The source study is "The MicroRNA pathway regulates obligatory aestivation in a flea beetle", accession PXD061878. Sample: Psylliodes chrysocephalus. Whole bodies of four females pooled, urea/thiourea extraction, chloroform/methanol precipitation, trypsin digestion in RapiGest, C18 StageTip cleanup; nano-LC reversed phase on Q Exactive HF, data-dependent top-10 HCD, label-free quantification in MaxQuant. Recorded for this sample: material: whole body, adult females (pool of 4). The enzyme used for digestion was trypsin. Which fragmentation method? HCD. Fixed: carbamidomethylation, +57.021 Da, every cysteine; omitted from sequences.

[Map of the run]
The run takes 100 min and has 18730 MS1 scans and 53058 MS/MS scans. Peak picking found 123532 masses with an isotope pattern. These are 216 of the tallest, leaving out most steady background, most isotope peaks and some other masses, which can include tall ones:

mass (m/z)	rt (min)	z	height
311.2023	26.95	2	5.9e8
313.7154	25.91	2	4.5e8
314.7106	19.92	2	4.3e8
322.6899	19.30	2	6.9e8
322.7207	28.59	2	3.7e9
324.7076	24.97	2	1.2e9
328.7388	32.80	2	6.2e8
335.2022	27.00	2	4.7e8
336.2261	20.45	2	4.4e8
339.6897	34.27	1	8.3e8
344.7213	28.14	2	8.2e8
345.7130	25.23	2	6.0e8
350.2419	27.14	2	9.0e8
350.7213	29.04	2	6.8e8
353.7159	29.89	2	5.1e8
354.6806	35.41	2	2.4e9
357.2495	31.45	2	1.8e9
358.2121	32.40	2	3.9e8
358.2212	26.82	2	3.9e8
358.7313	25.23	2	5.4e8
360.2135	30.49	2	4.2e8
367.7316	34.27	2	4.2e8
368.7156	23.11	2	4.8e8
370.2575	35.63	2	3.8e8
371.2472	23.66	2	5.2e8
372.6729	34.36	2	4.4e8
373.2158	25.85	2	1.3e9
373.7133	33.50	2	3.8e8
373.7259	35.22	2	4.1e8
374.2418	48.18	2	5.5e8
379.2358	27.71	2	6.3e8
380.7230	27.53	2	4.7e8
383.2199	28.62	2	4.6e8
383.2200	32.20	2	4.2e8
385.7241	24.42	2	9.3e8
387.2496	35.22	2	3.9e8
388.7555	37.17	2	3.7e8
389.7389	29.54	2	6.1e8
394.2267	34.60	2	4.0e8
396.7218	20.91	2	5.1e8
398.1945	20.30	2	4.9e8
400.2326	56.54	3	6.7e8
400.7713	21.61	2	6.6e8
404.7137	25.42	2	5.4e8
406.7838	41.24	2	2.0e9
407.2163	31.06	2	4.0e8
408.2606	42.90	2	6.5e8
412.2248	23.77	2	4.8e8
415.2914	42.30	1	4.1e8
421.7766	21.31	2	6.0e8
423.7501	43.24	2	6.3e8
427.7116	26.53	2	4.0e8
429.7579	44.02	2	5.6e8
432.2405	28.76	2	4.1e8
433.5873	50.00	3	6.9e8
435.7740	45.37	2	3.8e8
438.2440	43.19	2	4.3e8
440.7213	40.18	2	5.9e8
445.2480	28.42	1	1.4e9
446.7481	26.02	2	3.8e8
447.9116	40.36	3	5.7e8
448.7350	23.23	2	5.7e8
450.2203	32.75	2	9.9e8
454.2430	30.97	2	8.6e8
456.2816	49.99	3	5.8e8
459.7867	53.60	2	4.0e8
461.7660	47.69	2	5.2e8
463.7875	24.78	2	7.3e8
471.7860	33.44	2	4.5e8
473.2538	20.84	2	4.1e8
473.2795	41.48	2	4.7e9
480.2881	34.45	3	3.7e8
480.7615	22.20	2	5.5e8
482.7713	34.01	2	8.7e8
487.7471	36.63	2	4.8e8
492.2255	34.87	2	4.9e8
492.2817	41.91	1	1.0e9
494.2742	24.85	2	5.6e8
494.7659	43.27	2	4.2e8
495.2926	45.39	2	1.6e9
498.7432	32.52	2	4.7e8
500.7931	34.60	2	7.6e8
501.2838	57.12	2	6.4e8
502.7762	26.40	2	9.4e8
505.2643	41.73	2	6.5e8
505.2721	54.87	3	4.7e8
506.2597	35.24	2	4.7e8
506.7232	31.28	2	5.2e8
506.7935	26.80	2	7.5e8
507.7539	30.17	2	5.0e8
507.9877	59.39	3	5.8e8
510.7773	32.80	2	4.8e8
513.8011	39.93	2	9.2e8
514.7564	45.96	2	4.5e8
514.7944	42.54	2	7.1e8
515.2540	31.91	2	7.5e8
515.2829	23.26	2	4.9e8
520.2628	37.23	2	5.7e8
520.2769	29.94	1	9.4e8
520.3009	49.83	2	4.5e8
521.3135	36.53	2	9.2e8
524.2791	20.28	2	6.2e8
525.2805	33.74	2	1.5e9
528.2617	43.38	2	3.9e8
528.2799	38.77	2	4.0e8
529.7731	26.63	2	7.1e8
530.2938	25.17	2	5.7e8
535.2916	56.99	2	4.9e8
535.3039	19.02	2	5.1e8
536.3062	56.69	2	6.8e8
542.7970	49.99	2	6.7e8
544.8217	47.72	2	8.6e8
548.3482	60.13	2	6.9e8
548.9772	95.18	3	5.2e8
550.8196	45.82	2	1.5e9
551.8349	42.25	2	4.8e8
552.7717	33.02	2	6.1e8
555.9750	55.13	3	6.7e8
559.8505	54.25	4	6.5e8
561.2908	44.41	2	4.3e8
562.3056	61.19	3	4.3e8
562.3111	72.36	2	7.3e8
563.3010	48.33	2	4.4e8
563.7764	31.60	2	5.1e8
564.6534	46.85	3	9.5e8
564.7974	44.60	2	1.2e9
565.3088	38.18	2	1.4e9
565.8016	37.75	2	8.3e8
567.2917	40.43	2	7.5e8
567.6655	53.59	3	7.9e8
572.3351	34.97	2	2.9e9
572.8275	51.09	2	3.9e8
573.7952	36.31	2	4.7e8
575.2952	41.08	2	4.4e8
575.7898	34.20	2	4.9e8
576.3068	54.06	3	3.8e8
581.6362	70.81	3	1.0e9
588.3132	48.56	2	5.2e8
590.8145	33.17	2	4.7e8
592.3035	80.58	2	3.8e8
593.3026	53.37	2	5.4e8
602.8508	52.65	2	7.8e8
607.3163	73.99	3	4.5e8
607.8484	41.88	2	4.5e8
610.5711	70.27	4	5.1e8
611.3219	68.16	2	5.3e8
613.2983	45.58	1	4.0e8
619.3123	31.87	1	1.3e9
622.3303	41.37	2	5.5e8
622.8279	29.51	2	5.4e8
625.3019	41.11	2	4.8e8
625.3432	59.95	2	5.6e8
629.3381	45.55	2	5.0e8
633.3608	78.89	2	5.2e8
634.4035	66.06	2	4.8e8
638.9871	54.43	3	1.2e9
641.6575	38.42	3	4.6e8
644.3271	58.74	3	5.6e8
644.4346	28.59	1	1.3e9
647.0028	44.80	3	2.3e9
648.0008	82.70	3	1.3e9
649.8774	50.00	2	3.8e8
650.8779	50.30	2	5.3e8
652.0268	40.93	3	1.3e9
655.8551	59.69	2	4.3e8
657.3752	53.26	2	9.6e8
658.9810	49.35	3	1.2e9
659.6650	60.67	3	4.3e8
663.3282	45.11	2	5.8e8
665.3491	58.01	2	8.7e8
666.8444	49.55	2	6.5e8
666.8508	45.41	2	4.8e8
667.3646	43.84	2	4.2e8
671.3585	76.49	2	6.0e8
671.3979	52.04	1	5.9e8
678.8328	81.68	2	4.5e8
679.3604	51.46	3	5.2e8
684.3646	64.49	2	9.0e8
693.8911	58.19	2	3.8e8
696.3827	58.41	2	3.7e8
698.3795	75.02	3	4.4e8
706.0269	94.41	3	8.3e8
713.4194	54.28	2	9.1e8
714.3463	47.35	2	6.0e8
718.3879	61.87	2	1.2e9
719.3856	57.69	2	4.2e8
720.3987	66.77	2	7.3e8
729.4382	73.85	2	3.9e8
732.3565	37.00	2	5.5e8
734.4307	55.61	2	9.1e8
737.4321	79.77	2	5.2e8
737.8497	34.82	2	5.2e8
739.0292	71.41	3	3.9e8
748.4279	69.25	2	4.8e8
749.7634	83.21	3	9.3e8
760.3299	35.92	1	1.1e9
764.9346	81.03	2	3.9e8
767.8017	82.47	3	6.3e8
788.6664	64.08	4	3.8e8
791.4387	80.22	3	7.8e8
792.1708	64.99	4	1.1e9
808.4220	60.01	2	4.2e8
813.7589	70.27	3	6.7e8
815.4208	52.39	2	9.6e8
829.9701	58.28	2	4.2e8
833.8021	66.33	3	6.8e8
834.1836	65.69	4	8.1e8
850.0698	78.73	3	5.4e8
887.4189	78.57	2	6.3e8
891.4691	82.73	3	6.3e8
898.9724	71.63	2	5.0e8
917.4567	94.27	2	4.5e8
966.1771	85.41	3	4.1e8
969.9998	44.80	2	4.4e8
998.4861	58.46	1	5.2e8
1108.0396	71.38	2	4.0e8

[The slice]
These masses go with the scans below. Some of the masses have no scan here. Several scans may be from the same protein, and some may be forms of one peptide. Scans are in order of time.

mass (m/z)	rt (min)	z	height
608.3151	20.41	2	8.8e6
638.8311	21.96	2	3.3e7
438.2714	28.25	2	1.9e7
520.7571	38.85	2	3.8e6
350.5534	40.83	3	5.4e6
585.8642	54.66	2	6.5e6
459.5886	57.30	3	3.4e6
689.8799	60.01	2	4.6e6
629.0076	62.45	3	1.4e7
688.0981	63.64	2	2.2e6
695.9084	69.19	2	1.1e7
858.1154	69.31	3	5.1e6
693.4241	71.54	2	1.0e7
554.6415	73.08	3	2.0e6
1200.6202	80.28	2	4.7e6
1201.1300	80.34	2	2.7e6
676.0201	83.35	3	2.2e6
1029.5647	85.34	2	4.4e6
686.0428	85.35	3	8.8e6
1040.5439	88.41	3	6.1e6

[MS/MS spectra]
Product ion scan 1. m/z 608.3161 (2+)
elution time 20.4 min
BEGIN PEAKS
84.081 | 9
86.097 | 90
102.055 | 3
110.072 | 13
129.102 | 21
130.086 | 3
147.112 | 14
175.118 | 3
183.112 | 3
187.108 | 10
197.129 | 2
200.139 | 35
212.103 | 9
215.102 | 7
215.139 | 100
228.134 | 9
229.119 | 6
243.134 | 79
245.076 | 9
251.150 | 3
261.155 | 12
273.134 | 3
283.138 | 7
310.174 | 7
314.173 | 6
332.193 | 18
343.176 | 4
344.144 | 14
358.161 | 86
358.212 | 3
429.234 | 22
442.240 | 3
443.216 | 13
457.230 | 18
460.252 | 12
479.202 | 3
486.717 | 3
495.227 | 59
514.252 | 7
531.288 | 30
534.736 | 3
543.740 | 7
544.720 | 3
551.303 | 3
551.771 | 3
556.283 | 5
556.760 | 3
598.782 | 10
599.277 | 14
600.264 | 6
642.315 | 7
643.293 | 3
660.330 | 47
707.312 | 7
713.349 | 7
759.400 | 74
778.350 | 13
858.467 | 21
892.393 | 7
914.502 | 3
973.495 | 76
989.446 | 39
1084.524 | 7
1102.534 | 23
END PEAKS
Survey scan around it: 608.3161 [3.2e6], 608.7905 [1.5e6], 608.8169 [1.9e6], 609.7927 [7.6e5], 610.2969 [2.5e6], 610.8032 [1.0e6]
Assignments: 147.11 y1 +K; 261.16 y2 +N; 332.19 y3 +A; 460.25 y4 +Q; 531.29 y5 +A; 660.33 y6 +E; 759.40 y7 +V; 858.47 y8 +V; 973.50 y9 +D; 1102.53 y10 +E; 551.77 y10++; 243.13 b2 +IE; 358.16 b3 +D; 457.23 b4 +V; 129.10 y1-H2O; 130.09 y1-NH3; 442.24 y4-H2O; 642.32 y6-H2O; 1084.52 y10-H2O; 215.14 a2; 429.23 a4; 187.11 internal-DV-CO; 215.10 internal-DV; 229.12 internal-VE; 245.08 internal-ED; 314.17 internal-DVV; 344.14 internal-EDV; 443.22 internal-EDVV; 84.08 imm. K-NH3; 86.10 imm. L/I; 102.06 imm. E
Best match: IEDVVEAQANK
Probability correct: 99%
Competing matches: none in contention
Protein: Glycine--tRNA ligase (PSYICH_LOCUS5758, A0A9P0CVW5)

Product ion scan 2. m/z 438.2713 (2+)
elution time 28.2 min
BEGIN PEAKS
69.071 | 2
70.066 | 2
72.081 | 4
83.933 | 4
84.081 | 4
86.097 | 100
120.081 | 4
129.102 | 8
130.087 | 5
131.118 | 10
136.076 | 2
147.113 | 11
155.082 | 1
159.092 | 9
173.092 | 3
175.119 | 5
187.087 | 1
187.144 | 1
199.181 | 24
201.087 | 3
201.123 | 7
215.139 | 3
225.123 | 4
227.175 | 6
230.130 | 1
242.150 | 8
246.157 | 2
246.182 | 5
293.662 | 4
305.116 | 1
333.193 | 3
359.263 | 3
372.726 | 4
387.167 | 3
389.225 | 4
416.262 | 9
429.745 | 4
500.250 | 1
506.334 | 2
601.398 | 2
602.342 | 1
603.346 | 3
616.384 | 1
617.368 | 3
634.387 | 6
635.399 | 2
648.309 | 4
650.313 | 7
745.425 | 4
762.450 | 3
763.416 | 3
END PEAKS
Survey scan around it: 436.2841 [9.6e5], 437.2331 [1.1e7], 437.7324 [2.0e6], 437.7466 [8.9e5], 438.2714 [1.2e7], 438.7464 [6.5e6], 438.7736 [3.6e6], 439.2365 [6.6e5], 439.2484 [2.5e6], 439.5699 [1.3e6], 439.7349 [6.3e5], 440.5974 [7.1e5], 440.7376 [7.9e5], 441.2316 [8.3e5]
Assignments: 147.11 y1 +K; 246.18 y2 +V; 359.26 y3 +L; 506.33 y4 +F; 634.39 y5 +Q; 762.45 y6 +Q; 242.15 b2 +IQ; 129.10 y1-H2O; 130.09 y1-NH3; 617.37 y5-NH3; 745.43 y6-NH3; 225.12 b2-NH3; 500.25 b4-NH3; 72.08 imm. V; 84.08 imm. K-NH3; 86.10 imm. L/I; 120.08 imm. F
Best match: IQQFLVK
Probability correct: 99%
Competing matches: none in contention
Protein: Glycine--tRNA ligase (PSYICH_LOCUS5758, A0A9P0CVW5)

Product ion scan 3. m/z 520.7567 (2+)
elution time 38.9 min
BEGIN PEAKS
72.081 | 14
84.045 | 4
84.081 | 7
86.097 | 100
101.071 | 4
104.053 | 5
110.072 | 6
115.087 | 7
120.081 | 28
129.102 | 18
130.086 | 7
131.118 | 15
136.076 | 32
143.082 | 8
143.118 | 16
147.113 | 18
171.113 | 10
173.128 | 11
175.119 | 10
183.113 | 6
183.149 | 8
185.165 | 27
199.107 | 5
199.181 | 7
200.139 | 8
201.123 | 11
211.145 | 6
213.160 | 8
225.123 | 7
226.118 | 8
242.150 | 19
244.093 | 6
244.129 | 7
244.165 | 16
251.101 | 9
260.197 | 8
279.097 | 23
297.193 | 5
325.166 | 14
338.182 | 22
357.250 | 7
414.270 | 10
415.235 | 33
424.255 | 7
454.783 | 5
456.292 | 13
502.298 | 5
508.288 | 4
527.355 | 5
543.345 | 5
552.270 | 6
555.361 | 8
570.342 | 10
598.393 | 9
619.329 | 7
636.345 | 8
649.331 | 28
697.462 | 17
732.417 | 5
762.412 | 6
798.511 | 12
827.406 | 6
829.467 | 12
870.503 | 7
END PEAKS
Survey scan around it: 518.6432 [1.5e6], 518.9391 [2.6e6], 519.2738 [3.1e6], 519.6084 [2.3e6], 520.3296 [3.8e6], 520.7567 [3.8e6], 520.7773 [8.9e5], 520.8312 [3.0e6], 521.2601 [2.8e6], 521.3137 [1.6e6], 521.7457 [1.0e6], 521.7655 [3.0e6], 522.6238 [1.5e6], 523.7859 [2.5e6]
Assignments: 175.12 y1 +R; 338.18 y2 +Y; 552.27 y4 +VD; 649.33 y5 +P; 325.17 y5++; 762.41 y6 +L; 279.10 b2 +YD; 251.10 a2; 72.08 imm. V; 86.10 imm. L/I; 136.08 imm. Y
Best match: YDLPVDYR
Probability correct: 98%
Competing matches: none in contention
Protein: ribonuclease III (PSYICH_LOCUS11024, A0A9P0D668)
Probably mixed in: AATVVAIGPLK [z=2] - 143.08 b2; 147.11 y1; 244.13 b3; 260.20 y2; 357.25 y3; 414.27 y4; 527.36 y5; 598.39 y6; 697.46 y7

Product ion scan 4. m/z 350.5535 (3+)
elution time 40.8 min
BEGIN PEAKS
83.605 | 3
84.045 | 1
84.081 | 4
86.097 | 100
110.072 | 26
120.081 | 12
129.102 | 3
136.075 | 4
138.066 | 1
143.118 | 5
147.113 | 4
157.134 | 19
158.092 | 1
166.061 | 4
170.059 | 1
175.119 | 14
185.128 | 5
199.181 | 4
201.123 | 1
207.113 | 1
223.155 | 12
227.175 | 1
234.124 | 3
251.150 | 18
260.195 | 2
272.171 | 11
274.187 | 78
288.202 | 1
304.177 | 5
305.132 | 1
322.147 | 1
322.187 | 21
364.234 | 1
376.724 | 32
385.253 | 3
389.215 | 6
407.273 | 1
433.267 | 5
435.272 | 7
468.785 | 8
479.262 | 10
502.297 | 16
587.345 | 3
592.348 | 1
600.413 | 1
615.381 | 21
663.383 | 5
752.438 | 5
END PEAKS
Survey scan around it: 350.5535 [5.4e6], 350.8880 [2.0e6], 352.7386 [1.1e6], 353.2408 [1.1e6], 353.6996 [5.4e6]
Assignments: 175.12 y1 +R; 274.19 y2 +V; 389.22 y3 +D; 502.30 y4 +L; 615.38 y5 +I; 752.44 y6 +H; 376.72 y6++; 433.27 y7++ +L; 468.79 y8++ +A; 185.13 b2 +LA; 435.27 b4 +LH; 158.09 y1-NH3; 157.13 a2; 407.27 a4; 199.18 internal-IL-CO; 223.16 internal-LH-CO; 227.18 internal-IL; 251.15 internal-LH; 322.19 internal-ALH; 364.23 internal-LHI; 479.26 internal-HILD; 86.10 imm. L/I; 110.07 imm. H
Best match: LALHILDVR
Probability correct: 99%
Competing matches: none in contention
Protein: ribonuclease III (PSYICH_LOCUS11024, A0A9P0D668)

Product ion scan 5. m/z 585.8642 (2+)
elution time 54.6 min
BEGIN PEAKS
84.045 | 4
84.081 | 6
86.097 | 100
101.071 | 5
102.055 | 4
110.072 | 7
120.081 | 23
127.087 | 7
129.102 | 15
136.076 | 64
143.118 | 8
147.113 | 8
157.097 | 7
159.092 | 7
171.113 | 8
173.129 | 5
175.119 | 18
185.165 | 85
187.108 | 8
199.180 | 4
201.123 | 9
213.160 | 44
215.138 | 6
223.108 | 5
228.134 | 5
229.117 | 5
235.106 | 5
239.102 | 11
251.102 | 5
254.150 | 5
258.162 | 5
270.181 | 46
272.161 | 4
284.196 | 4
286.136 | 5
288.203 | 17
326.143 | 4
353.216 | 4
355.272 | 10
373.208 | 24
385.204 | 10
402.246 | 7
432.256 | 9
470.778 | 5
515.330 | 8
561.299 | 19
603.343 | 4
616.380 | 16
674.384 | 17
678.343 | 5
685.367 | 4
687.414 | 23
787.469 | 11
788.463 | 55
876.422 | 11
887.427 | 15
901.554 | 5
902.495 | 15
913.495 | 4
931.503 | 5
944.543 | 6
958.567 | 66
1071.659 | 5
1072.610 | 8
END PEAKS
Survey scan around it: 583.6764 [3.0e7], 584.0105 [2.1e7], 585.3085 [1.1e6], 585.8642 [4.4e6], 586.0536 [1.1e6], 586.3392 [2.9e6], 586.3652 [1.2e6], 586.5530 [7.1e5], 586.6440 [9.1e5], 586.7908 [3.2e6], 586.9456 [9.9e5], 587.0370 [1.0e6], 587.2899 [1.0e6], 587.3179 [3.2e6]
Assignments: 175.12 y1 +R; 402.25 y3 +LN; 515.33 y4 +L; 616.38 y5 +T; 687.41 y6 +A; 788.46 y7 +T; 901.55 y8 +L; 958.57 y9 +G; 1071.66 y10 +L; 213.16 b2 +VL; 270.18 b3 +G; 470.78 y9-H2O++; 185.17 a2; 143.12 internal-LG-CO; 171.11 internal-LG; 215.14 internal-LT; 228.13 internal-LN; 254.15 internal-GLT-H2O; 272.16 internal-GLT; 284.20 internal-LGL; 86.10 imm. L/I
Best match: VLGLTATLLNR
Probability correct: 98%
Competing matches: none in contention
Protein: ribonuclease III (PSYICH_LOCUS11024, A0A9P0D668)

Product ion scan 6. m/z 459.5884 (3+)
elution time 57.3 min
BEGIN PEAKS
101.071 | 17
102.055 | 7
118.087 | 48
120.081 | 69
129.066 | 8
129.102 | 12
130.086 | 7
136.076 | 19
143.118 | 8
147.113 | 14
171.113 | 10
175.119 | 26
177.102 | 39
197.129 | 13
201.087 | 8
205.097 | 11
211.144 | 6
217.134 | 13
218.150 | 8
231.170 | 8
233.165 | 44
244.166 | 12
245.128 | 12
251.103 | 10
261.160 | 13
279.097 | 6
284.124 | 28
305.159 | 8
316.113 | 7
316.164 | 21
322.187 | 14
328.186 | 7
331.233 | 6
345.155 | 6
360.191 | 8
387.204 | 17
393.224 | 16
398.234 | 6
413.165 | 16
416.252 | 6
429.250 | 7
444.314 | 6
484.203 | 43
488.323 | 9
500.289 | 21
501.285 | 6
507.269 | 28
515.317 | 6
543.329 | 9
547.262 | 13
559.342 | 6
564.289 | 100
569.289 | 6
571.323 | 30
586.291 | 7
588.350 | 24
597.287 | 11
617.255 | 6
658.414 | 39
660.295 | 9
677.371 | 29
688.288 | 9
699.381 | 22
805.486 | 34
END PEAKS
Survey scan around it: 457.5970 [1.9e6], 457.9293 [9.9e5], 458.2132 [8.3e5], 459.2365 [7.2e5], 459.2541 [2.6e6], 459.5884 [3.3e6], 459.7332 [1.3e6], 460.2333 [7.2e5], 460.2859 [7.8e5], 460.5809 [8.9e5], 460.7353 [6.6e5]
Assignments: 175.12 y1 +R; 322.19 y2 +F; 393.22 y3 +A; 507.27 y4 +N; 564.29 y5 +G; 677.37 y6 +I; 211.14 b2 +LP; 429.25 b4 +FA; 500.29 b5 +A; 571.32 b6 +A; 699.38 b7 +Q; 305.16 y2-NH3; 547.26 y5-NH3; 543.33 a6; 316.16 internal-PFA; 387.20 internal-PFAA; 101.07 imm. Q; 120.08 imm. F
Best match: LPFAAAQIGNAFR selected as M+1
Probability correct: 99%
Competing matches: none in contention
Protein: Glycine--tRNA ligase (PSYICH_LOCUS5758, A0A9P0CVW5)

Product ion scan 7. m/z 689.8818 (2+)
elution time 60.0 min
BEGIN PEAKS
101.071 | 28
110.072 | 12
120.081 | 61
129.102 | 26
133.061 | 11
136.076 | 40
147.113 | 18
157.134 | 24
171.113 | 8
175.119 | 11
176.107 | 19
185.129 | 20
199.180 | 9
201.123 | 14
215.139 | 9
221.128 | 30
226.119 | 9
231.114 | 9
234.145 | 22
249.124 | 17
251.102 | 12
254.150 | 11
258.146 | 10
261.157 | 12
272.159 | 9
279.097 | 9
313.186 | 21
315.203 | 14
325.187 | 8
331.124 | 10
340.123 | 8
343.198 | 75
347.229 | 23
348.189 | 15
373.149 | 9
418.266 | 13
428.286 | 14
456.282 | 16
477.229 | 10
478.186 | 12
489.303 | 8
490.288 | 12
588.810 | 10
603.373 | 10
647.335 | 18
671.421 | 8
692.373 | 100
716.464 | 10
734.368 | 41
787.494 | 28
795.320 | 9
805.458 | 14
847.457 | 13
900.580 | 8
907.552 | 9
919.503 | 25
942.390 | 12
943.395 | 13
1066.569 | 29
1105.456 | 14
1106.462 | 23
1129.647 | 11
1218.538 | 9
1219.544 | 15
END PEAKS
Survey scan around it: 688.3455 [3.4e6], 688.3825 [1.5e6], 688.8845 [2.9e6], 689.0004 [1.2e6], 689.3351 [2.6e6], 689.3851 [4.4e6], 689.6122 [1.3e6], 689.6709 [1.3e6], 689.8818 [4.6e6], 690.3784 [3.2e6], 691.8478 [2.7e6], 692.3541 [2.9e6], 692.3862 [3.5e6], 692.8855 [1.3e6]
Assignments: 147.11 y1 +K; 490.29 y4 +TLE; 603.37 y5 +L; 716.46 y6 +I; 787.49 y7 +A; 900.58 y8 +I; 1129.65 y10 +ND; 249.12 b2 +FT; 129.10 y1-H2O; 258.15 y2-H2O; 231.11 b2-H2O; 221.13 a2; 331.12 internal-TND; 120.08 imm. F
Best match: FTNDIAILTLEK selected as M+1
Probability correct: 90%
Competing matches: none in contention
Probably mixed in: ALQFNIPGVTYR [z=2] - 175.12 y1; 185.13 b2; 313.19 b3; 692.37 y6; 805.46 y7; 919.50 y8; 1066.57 y9

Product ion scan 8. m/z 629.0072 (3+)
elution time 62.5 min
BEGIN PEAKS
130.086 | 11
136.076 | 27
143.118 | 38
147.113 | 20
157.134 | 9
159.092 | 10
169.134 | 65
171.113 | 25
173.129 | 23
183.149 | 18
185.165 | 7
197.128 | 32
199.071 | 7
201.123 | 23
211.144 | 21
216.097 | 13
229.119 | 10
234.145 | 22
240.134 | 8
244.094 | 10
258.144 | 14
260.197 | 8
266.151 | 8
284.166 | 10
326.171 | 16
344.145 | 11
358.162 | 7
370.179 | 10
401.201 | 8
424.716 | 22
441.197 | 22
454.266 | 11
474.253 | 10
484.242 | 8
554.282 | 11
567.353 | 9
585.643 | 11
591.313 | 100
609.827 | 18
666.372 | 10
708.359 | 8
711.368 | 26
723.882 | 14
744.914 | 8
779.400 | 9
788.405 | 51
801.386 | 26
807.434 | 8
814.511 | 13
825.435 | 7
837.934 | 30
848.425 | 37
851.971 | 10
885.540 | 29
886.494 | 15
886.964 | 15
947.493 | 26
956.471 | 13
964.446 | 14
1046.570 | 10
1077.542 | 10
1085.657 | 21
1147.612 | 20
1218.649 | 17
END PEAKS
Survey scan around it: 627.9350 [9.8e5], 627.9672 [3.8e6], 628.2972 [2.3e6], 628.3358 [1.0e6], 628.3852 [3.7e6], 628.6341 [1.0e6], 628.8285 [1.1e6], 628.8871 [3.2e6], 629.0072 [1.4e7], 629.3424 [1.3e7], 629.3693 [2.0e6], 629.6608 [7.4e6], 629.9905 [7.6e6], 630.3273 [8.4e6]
Assignments: 147.11 y1 +K; 234.15 y2 +S; 484.24 y4 +SY; 711.37 y6 +NL; 848.43 y7 +H; 424.72 y7++; 947.49 y8 +V; 474.25 y8++; 1046.57 y9 +V; 1147.61 y10 +T; 1218.65 y11 +A; 609.83 y11++; 666.37 y12++ +I; 723.88 y13++ +D; 788.41 y14++ +E; 837.93 y15++ +V; 591.31 y16+++ +P; 211.14 b2 +IP; 554.28 b5 +VED; 744.91 b14++; 130.09 y1-NH3; 779.40 y14-H2O++; 183.15 a2; 326.17 internal-PVE; 344.15 internal-VED; 358.16 internal-EDI; 401.20 internal-DIAT; 441.20 internal-PVED; 136.08 imm. Y
Best match: IPVEDIATVVHNLSYSK
Probability correct: 99%
Competing matches: none in contention
Protein: Glycine--tRNA ligase (PSYICH_LOCUS5758, A0A9P0CVW5)

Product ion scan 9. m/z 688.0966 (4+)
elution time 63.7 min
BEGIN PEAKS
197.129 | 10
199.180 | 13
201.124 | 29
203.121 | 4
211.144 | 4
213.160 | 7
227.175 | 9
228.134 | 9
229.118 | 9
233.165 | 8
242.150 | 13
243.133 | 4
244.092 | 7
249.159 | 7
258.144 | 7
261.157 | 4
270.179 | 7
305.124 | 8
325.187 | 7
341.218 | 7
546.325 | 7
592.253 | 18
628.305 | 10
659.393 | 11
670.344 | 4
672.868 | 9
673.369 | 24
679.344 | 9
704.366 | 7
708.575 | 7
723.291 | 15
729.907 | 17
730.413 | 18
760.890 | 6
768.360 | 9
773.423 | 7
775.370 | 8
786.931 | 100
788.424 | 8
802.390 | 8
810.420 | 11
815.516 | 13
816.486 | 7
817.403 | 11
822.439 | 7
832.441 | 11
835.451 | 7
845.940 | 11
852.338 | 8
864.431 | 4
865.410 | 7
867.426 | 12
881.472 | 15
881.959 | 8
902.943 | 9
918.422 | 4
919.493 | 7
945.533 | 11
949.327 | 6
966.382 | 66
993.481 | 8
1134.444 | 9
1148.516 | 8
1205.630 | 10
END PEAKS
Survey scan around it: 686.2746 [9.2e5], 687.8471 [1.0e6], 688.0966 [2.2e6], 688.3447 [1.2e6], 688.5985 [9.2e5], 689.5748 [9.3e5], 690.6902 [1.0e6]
Assignments: 592.25 y5; 723.29 y6 +M; 852.34 y7 +E; 966.38 y8 +N; 229.12 b2 +ID; 628.31 b5 +WNV; 673.37 b11++; 729.91 b12++ +I; 786.93 b13++ +N; 835.45 b14++ +P; 258.14 y2-H2O; 201.12 a2; 211.14 internal-PI; 213.16 internal-VL; 228.13 internal-IN; 243.13 internal-IE; 244.09 internal-NE; 325.19 internal-INP; 704.37 internal-PHIEIN; 730.41 b12++ 13C
Best match: IDWNVLKPHIEINPINEMSNDEK selected as M+1
Probability correct: 90%
Competing matches: none in contention
Protein: ribonuclease III (PSYICH_LOCUS11024, A0A9P0D668)

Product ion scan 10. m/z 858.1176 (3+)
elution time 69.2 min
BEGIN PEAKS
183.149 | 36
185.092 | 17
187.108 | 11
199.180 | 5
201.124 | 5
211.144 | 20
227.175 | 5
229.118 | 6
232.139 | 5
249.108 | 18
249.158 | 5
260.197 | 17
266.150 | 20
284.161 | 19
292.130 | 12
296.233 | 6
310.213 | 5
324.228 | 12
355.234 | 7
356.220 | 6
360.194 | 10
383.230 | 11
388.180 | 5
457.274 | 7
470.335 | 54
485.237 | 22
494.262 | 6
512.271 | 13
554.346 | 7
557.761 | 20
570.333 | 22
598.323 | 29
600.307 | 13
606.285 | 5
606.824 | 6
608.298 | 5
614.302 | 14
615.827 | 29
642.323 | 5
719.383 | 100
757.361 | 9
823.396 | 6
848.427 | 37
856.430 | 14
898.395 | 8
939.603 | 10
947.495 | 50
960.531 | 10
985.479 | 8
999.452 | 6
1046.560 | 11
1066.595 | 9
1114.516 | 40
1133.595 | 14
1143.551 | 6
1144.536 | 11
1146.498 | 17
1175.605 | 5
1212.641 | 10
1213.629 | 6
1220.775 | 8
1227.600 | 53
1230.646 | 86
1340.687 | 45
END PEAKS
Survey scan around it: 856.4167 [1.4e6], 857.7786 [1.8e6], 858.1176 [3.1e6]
Assignments: 232.14 y2 +GR; 719.38 y7; 360.19 y7++; 848.43 y8 +E; 947.50 y9 +V; 1046.56 y10 +V; 1133.60 y11 +S; 1230.65 y12 +P; 615.83 y12++; 292.13 b2 +YQ; 757.36 b6; 856.43 b7 +V; 985.48 b8 +E; 1114.52 b9 +E; 557.76 b9++; 1227.60 b10 +I; 614.30 b10++; 1340.69 b11 +I; 1212.64 y12-H2O; 1213.63 y12-NH3; 606.82 y12-H2O++; 183.15 internal-IP-CO; 185.09 internal-PS; 187.11 internal-SV; 199.18 internal-II-CO; 201.12 internal-VE-CO; 211.14 internal-IP; 227.18 internal-II; 229.12 internal-VE; 266.15 internal-PSV-H2O; 284.16 internal-PSV; 324.23 internal-IIP; 356.22 internal-EII; 383.23 internal-PSVV; 512.27 internal-PSVVE
Best match: YQNTLHVEEIIPSVVEPSFGVGR selected as M+2
Probability correct: 99%
Competing matches: none in contention
Protein: Glycine--tRNA ligase (PSYICH_LOCUS5758, A0A9P0CVW5)

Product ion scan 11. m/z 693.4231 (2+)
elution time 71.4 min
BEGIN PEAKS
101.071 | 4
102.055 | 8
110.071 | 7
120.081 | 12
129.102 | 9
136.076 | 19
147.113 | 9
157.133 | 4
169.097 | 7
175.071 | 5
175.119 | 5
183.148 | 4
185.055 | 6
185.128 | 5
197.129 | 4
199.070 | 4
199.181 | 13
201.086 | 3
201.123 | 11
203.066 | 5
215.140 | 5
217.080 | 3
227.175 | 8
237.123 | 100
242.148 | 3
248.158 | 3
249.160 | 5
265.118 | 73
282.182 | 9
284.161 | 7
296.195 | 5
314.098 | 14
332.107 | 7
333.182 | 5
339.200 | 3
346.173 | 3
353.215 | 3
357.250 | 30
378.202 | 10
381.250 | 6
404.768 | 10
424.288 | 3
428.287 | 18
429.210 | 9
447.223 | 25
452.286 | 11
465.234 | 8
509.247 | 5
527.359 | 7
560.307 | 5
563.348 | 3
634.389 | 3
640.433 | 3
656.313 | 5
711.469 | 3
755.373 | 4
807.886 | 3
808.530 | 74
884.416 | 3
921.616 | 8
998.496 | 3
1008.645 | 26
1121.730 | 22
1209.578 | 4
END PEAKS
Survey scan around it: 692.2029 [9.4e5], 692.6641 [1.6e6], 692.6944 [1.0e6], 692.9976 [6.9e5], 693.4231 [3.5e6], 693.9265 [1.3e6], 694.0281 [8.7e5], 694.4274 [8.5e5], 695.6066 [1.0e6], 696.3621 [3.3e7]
Assignments: 147.11 y1 +K; 357.25 y3 +PL; 428.29 y4 +A; 527.36 y5 +V; 640.43 y6 +I; 808.53 y8 +PA; 404.77 y8++; 921.62 y9 +L; 1008.65 y10 +S; 1121.73 y11 +L; 265.12 b2 +TY; 378.20 b3 +L; 465.23 b4 +S; 129.10 y1-H2O; 634.39 y12-NH3++; 447.22 b4-H2O; 560.31 b5-H2O; 237.12 a2; 157.13 internal-AI-CO; 169.10 internal-PA; 185.13 internal-AI; 201.12 internal-LS; 282.18 internal-LPA; 381.25 internal-PAIV; 452.29 internal-PAIVA; 136.08 imm. Y
Best match: TYLSLPAIVAPLK
Probability correct: 99%
Competing matches: none in contention
Protein: Glycine--tRNA ligase (PSYICH_LOCUS5758, A0A9P0CVW5)

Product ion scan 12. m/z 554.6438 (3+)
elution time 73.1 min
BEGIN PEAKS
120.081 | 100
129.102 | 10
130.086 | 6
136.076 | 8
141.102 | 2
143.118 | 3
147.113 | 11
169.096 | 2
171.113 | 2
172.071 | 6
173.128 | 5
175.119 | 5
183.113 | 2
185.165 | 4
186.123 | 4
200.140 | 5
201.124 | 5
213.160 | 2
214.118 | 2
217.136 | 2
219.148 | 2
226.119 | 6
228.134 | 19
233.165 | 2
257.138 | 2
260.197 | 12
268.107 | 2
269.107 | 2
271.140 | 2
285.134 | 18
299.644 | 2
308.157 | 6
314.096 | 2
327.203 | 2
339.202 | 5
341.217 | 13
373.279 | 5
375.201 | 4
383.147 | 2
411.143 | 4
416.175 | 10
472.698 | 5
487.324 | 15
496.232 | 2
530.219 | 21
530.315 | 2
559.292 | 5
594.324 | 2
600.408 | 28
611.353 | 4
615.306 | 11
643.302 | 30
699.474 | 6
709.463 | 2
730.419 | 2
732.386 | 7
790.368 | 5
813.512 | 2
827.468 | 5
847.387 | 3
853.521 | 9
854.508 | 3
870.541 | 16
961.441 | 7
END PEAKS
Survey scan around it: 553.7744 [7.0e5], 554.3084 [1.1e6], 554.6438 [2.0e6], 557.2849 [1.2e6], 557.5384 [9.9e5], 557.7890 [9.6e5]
Assignments: 147.11 y1 +K; 260.20 y2 +L; 373.28 y3 +I; 487.32 y4 +N; 600.41 y5 +I; 699.47 y6 +V; 813.51 y7 +N; 870.54 y8 +G; 285.13 b2 +FH; 416.18 b3 +M; 530.22 b4 +N; 643.30 b5 +I; 790.37 b6 +F; 847.39 b7 +G; 961.44 b8 +N; 129.10 y1-H2O; 130.09 y1-NH3; 853.52 y8-NH3; 257.14 a2; 615.31 a5; 172.07 internal-GN; 185.17 internal-VI-CO; 186.12 internal-NV-CO; 200.14 internal-NI-CO; 213.16 internal-VI; 214.12 internal-NV; 228.13 internal-NI; 269.11 internal-HM; 271.14 internal-GNV; 327.20 internal-NVI; 341.22 internal-INI; 375.20 internal-NIF; 383.15 internal-HMN; 496.23 internal-HMNI; 120.08 imm. F
Best match: FHMNIFGNVINILK selected as M+2
Probability correct: 99%
Competing matches: none in contention
Protein: ribonuclease III (PSYICH_LOCUS11024, A0A9P0D668)

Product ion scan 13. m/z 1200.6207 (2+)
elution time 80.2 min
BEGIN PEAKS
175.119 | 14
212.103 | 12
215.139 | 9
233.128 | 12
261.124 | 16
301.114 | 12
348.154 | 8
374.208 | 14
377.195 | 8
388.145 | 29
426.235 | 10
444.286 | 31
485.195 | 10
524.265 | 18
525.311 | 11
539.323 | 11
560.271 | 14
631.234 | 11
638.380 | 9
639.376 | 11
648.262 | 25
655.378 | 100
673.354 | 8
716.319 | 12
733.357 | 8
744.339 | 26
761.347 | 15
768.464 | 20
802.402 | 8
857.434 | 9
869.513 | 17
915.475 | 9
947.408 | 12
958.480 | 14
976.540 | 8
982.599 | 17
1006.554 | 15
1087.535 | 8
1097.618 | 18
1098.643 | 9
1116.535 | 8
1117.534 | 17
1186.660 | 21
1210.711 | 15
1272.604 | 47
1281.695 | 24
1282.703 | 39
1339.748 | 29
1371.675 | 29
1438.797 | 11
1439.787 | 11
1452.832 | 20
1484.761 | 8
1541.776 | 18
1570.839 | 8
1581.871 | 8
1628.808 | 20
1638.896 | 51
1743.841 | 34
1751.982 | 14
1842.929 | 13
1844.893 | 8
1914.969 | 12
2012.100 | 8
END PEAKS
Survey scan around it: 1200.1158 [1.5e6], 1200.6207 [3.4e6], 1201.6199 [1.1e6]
Assignments: 175.12 y1 +R; 377.20 y3 +MA; 524.27 y4 +F; 857.43 y7 +LGY; 958.48 y8 +T; 1087.54 y9 +E; 1272.60 y11 +AN; 1371.68 y12 +V; 1484.76 y13 +L; 1541.78 y14 +G; 1628.81 y15 +S; 1743.84 y16 +D; 1842.93 y17 +V; 215.14 b2 +IT; 915.48 b10; 539.32 b6-H2O; 638.38 b7-H2O
Best match: ITIGTAVDSGLVANETLGYFMAR selected as M+1
Probability correct: 99%
Competing matches: none in contention
Protein: Glycine--tRNA ligase (PSYICH_LOCUS5758, A0A9P0CVW5)

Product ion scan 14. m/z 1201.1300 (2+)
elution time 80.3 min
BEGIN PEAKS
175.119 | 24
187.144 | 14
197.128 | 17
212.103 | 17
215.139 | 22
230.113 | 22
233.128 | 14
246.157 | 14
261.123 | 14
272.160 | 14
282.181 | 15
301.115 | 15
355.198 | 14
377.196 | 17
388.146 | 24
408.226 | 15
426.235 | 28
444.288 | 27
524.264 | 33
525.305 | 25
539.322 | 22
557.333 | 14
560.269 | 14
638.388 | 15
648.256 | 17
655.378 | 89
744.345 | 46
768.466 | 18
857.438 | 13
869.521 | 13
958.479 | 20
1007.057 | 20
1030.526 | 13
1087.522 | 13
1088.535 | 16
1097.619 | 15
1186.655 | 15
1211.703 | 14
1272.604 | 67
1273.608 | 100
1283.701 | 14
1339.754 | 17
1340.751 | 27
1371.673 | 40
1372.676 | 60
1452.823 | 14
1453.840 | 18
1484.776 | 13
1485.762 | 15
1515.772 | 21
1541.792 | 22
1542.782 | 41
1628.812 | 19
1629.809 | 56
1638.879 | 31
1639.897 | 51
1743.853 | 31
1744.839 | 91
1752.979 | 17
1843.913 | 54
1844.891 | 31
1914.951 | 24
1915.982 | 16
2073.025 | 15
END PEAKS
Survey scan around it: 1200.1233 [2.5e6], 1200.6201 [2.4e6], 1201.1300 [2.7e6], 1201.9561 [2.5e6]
Assignments: 175.12 y1 +R; 246.16 y2 +A; 377.20 y3 +M; 524.26 y4 +F; 744.35 y6 +GY; 857.44 y7 +L; 958.48 y8 +T; 1087.52 y9 +E; 1272.60 y11 +AN; 1371.67 y12 +V; 1484.78 y13 +L; 1541.79 y14 +G; 1628.81 y15 +S; 1743.85 y16 +D; 215.14 b2 +IT; 557.33 b6; 1542.78 b16; 197.13 b2-H2O; 539.32 b6-H2O; 638.39 b7-H2O; 1638.88 b17-NH3; 187.14 a2; 212.10 internal-GTA-H2O; 230.11 internal-GTA; 272.16 internal-TIG; 1088.54 y9 13C; 1273.61 y11 13C; 1372.68 y12 13C; 1629.81 y15 13C
Best match: ITIGTAVDSGLVANETLGYFMAR selected as M+2
Probability correct: 60%
Competing matches: ITIGTAVDSGLVAN(+0.98)ETLGYFMAR selected as M+1, probability 30%
The 1 Da shift has two readings: isotope or deamidation.
Protein: Glycine--tRNA ligase (PSYICH_LOCUS5758, A0A9P0CVW5)

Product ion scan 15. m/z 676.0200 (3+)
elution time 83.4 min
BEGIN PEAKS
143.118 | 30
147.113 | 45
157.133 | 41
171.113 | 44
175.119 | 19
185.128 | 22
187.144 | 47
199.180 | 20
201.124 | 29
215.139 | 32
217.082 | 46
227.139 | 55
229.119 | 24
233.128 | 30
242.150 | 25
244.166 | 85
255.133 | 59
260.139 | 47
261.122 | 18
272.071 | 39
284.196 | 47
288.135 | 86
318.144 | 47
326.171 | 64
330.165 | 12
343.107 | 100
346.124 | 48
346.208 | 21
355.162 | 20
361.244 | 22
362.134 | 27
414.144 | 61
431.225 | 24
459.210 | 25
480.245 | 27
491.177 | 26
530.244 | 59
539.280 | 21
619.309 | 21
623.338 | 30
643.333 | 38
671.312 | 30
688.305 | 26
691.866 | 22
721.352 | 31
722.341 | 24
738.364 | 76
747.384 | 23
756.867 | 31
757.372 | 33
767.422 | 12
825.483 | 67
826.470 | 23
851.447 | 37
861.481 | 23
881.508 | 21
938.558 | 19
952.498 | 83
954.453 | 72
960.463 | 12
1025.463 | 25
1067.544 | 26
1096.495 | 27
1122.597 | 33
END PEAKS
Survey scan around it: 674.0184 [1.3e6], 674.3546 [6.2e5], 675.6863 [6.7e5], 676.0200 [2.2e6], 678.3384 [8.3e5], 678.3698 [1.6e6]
Assignments: 147.11 y1 +K; 361.24 y3 +TL; 623.34 y5 +FD; 738.36 y6 +D; 851.45 y7 +I; 952.50 y8 +T; 1122.60 y10 +GI; 691.87 y12++ +PY; 217.08 b2 +TD; 346.12 b3 +E; 459.21 b4 +I; 530.24 b5 +A; 643.33 b6 +I; 960.46 b9 +PYG; 721.35 y6-NH3; 318.14 internal-PYG; 330.17 internal-TID
Best match: TDEIAIPYGITIDFDTLK selected as M+1
Probability correct: 99%
Competing matches: none in contention
Protein: Glycine--tRNA ligase (PSYICH_LOCUS5758, A0A9P0CVW5)

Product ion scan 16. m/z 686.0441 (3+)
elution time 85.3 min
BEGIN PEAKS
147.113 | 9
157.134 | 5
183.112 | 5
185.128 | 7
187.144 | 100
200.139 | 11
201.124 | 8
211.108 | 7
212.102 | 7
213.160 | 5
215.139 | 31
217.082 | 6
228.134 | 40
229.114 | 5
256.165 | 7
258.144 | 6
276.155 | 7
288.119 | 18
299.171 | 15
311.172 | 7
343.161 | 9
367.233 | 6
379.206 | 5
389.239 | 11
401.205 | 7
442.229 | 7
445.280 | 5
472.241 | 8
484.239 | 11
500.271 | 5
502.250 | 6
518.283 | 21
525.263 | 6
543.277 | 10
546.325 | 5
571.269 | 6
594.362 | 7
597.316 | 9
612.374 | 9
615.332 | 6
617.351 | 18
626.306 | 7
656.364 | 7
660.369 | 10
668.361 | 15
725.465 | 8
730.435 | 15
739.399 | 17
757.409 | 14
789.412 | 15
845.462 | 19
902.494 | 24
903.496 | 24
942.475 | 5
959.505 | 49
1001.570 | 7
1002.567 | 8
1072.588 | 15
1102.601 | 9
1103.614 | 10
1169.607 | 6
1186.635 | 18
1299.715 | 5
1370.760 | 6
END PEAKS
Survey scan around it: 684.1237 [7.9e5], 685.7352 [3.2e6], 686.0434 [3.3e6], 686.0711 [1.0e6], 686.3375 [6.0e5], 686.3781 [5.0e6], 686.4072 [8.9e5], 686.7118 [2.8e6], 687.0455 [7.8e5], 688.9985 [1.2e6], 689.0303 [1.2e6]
Assignments: 147.11 y1 +K; 276.16 y2 +E; 389.24 y3 +L; 518.28 y4 +E; 617.35 y5 +V; 730.44 y6 +L; 845.46 y7 +D; 959.51 y8 +N; 1072.59 y9 +I; 1186.64 y10 +N; 1299.72 y11 +L; 1370.76 y12 +A; 215.14 b2 +TI; 502.25 b5 +TDA; 615.33 b6 +L; 757.41 b8 +AA; 258.14 y2-H2O; 500.27 y4-H2O; 942.48 y8-NH3; 1169.61 y10-NH3; 484.24 b5-H2O; 668.36 b7-H2O; 739.40 b8-H2O; 187.14 a2; 157.13 internal-AL-CO; 185.13 internal-AL; 213.16 internal-LV; 217.08 internal-TD; 256.17 internal-ALA; 288.12 internal-TDA; 343.16 internal-IND; 401.21 internal-ITDA; 442.23 internal-NDLV
Best match: TITDALAALNINDLVELEK
Probability correct: 99%
Competing matches: none in contention
Protein: Glycine--tRNA ligase (PSYICH_LOCUS5758, A0A9P0CVW5)
Probably mixed in: VQALTVIVQTVIENTGGALK [z=3] - 228.13 b2; 299.17 b3; 445.28 y5; 546.33 y6; 612.37 b6; 660.37 y7; 789.41 y8; 902.49 y9

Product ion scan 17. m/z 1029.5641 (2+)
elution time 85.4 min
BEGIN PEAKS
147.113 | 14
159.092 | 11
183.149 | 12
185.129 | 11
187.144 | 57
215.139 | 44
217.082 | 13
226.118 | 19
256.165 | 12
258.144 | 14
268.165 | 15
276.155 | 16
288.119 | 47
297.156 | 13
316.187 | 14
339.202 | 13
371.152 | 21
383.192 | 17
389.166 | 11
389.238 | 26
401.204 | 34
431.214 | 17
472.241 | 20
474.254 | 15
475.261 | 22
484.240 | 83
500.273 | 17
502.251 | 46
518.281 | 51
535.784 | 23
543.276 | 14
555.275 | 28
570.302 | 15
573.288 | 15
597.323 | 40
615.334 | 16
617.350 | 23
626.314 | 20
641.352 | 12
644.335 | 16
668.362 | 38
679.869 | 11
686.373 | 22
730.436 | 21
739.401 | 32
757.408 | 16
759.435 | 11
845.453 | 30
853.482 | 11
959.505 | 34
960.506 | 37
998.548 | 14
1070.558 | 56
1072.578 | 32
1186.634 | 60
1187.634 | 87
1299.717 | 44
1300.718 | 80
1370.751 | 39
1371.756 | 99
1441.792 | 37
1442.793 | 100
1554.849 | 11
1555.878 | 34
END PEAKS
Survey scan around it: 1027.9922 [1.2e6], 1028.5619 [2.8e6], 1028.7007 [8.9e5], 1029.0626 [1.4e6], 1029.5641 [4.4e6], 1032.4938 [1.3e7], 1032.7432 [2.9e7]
Assignments: 147.11 y1 +K; 276.16 y2 +E; 389.24 y3 +L; 518.28 y4 +E; 617.35 y5 +V; 730.44 y6 +L; 845.45 y7 +D; 959.51 y8 +N; 1072.58 y9 +I; 1186.63 y10 +N; 1299.72 y11 +L; 1370.75 y12 +A; 1441.79 y13 +A; 215.14 b2 +TI; 316.19 b3 +T; 431.21 b4 +D; 502.25 b5 +A; 615.33 b6 +L; 686.37 b7 +A; 757.41 b8 +A; 258.14 y2-H2O; 500.27 y4-H2O; 641.35 y11-H2O++; 484.24 b5-H2O; 597.32 b6-H2O; 668.36 b7-H2O; 739.40 b8-H2O; 187.14 a2; 474.25 a5; 185.13 internal-AL; 217.08 internal-TD; 256.17 internal-ALA; 288.12 internal-TDA; 401.20 internal-ITDA; 960.51 y8 13C; 1187.63 y10 13C; 1300.72 y11 13C; 1371.76 y12 13C; 1442.79 y13 13C
Best match: TITDALAALNINDLVELEK selected as M+2
Probability correct: 99%
Competing matches: none in contention
Protein: Glycine--tRNA ligase (PSYICH_LOCUS5758, A0A9P0CVW5)

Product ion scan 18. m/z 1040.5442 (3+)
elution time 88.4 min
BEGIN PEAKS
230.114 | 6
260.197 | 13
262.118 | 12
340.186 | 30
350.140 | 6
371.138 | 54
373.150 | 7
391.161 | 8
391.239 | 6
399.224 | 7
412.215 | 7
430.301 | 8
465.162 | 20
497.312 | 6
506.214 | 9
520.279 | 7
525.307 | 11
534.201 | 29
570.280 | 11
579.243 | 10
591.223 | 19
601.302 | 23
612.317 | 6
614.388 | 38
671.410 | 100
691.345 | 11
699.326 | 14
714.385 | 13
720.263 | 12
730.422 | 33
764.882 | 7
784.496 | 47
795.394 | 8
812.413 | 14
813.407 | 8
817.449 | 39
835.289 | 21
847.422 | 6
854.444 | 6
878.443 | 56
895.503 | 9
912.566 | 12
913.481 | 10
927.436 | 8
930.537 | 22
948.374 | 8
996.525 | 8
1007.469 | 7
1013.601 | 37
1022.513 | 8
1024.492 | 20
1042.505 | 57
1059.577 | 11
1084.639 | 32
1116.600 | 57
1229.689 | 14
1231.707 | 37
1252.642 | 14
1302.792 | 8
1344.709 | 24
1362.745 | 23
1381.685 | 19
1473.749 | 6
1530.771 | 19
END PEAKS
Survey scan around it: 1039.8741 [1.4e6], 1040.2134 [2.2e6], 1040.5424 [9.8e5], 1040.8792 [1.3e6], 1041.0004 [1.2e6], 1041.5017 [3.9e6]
Assignments: 260.20 y2 +IK; 430.30 y4 +GL; 614.39 y6 +PS; 671.41 y7 +G; 784.50 y8 +I; 1013.60 y10 +TQ; 1084.64 y11 +A; 1231.71 y12 +F; 1362.75 y13 +M; 399.22 b4; 699.33 b7 +GNE; 812.41 b8 +L; 1042.51 b10 +TE; 1252.64 b12 +PI; 1381.69 b13 +E; 795.39 b8-NH3; 1024.49 b10-H2O; 230.11 internal-TQ; 262.12 internal-FN; 340.19 internal-EPI; 373.15 internal-EFN-H2O; 391.16 internal-EFN; 601.30 internal-PIEFN; 714.39 internal-PIEFNL
Best match: SPLTGNELTEPIEFNLMFATQIGPSGLIK selected as M+2
Probability correct: 95%
Competing matches: none in contention
Protein: Glycine--tRNA ligase (PSYICH_LOCUS5758, A0A9P0CVW5)

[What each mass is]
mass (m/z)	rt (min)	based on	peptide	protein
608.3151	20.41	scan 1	IEDVVEAQANK	Glycine--tRNA ligase (A0A9P0CVW5)
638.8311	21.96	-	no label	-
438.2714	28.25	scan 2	IQQFLVK	Glycine--tRNA ligase (A0A9P0CVW5)
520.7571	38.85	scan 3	YDLPVDYR	ribonuclease III (A0A9P0D668)
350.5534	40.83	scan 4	LALHILDVR	ribonuclease III (A0A9P0D668)
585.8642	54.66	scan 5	VLGLTATLLNR	ribonuclease III (A0A9P0D668)
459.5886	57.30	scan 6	LPFAAAQIGNAFR selected as M+1	Glycine--tRNA ligase (A0A9P0CVW5)
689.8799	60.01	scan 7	FTNDIAILTLEK selected as M+1	-
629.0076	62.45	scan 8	IPVEDIATVVHNLSYSK	Glycine--tRNA ligase (A0A9P0CVW5)
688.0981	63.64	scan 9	IDWNVLKPHIEINPINEMSNDEK selected as M+1	ribonuclease III (A0A9P0D668)
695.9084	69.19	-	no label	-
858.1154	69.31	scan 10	YQNTLHVEEIIPSVVEPSFGVGR selected as M+2	Glycine--tRNA ligase (A0A9P0CVW5)
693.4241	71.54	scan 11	TYLSLPAIVAPLK	Glycine--tRNA ligase (A0A9P0CVW5)
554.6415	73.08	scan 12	FHMNIFGNVINILK selected as M+2	ribonuclease III (A0A9P0D668)
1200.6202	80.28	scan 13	ITIGTAVDSGLVANETLGYFMAR selected as M+1	Glycine--tRNA ligase (A0A9P0CVW5)
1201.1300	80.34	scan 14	ITIGTAVDSGLVANETLGYFMAR selected as M+2 (uncertain)	Glycine--tRNA ligase (A0A9P0CVW5)
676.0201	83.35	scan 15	TDEIAIPYGITIDFDTLK selected as M+1	Glycine--tRNA ligase (A0A9P0CVW5)
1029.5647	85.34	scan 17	TITDALAALNINDLVELEK selected as M+2	Glycine--tRNA ligase (A0A9P0CVW5)
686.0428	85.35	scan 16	TITDALAALNINDLVELEK	Glycine--tRNA ligase (A0A9P0CVW5)
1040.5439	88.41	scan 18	SPLTGNELTEPIEFNLMFATQIGPSGLIK selected as M+2	Glycine--tRNA ligase (A0A9P0CVW5)

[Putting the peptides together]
- Scans 1, 2, 6, 8, 10, 11, 13, 14, 15, 16, 17 and 18: 10 peptides of Glycine--tRNA ligase (PSYICH_LOCUS5758, A0A9P0CVW5). These scans cover residues 270-298, 324-336, 395-424, 496-506, 519-537, 566-588, 608-620, 666-683 and 701-717 of its 738 residues.
- Scans 3, 4, 5, 9 and 12: 5 peptides of ribonuclease III (PSYICH_LOCUS11024, A0A9P0D668). These scans cover residues 167-177, 467-474, 777-790, 816-838 and 1605-1613 of its 1615 residues.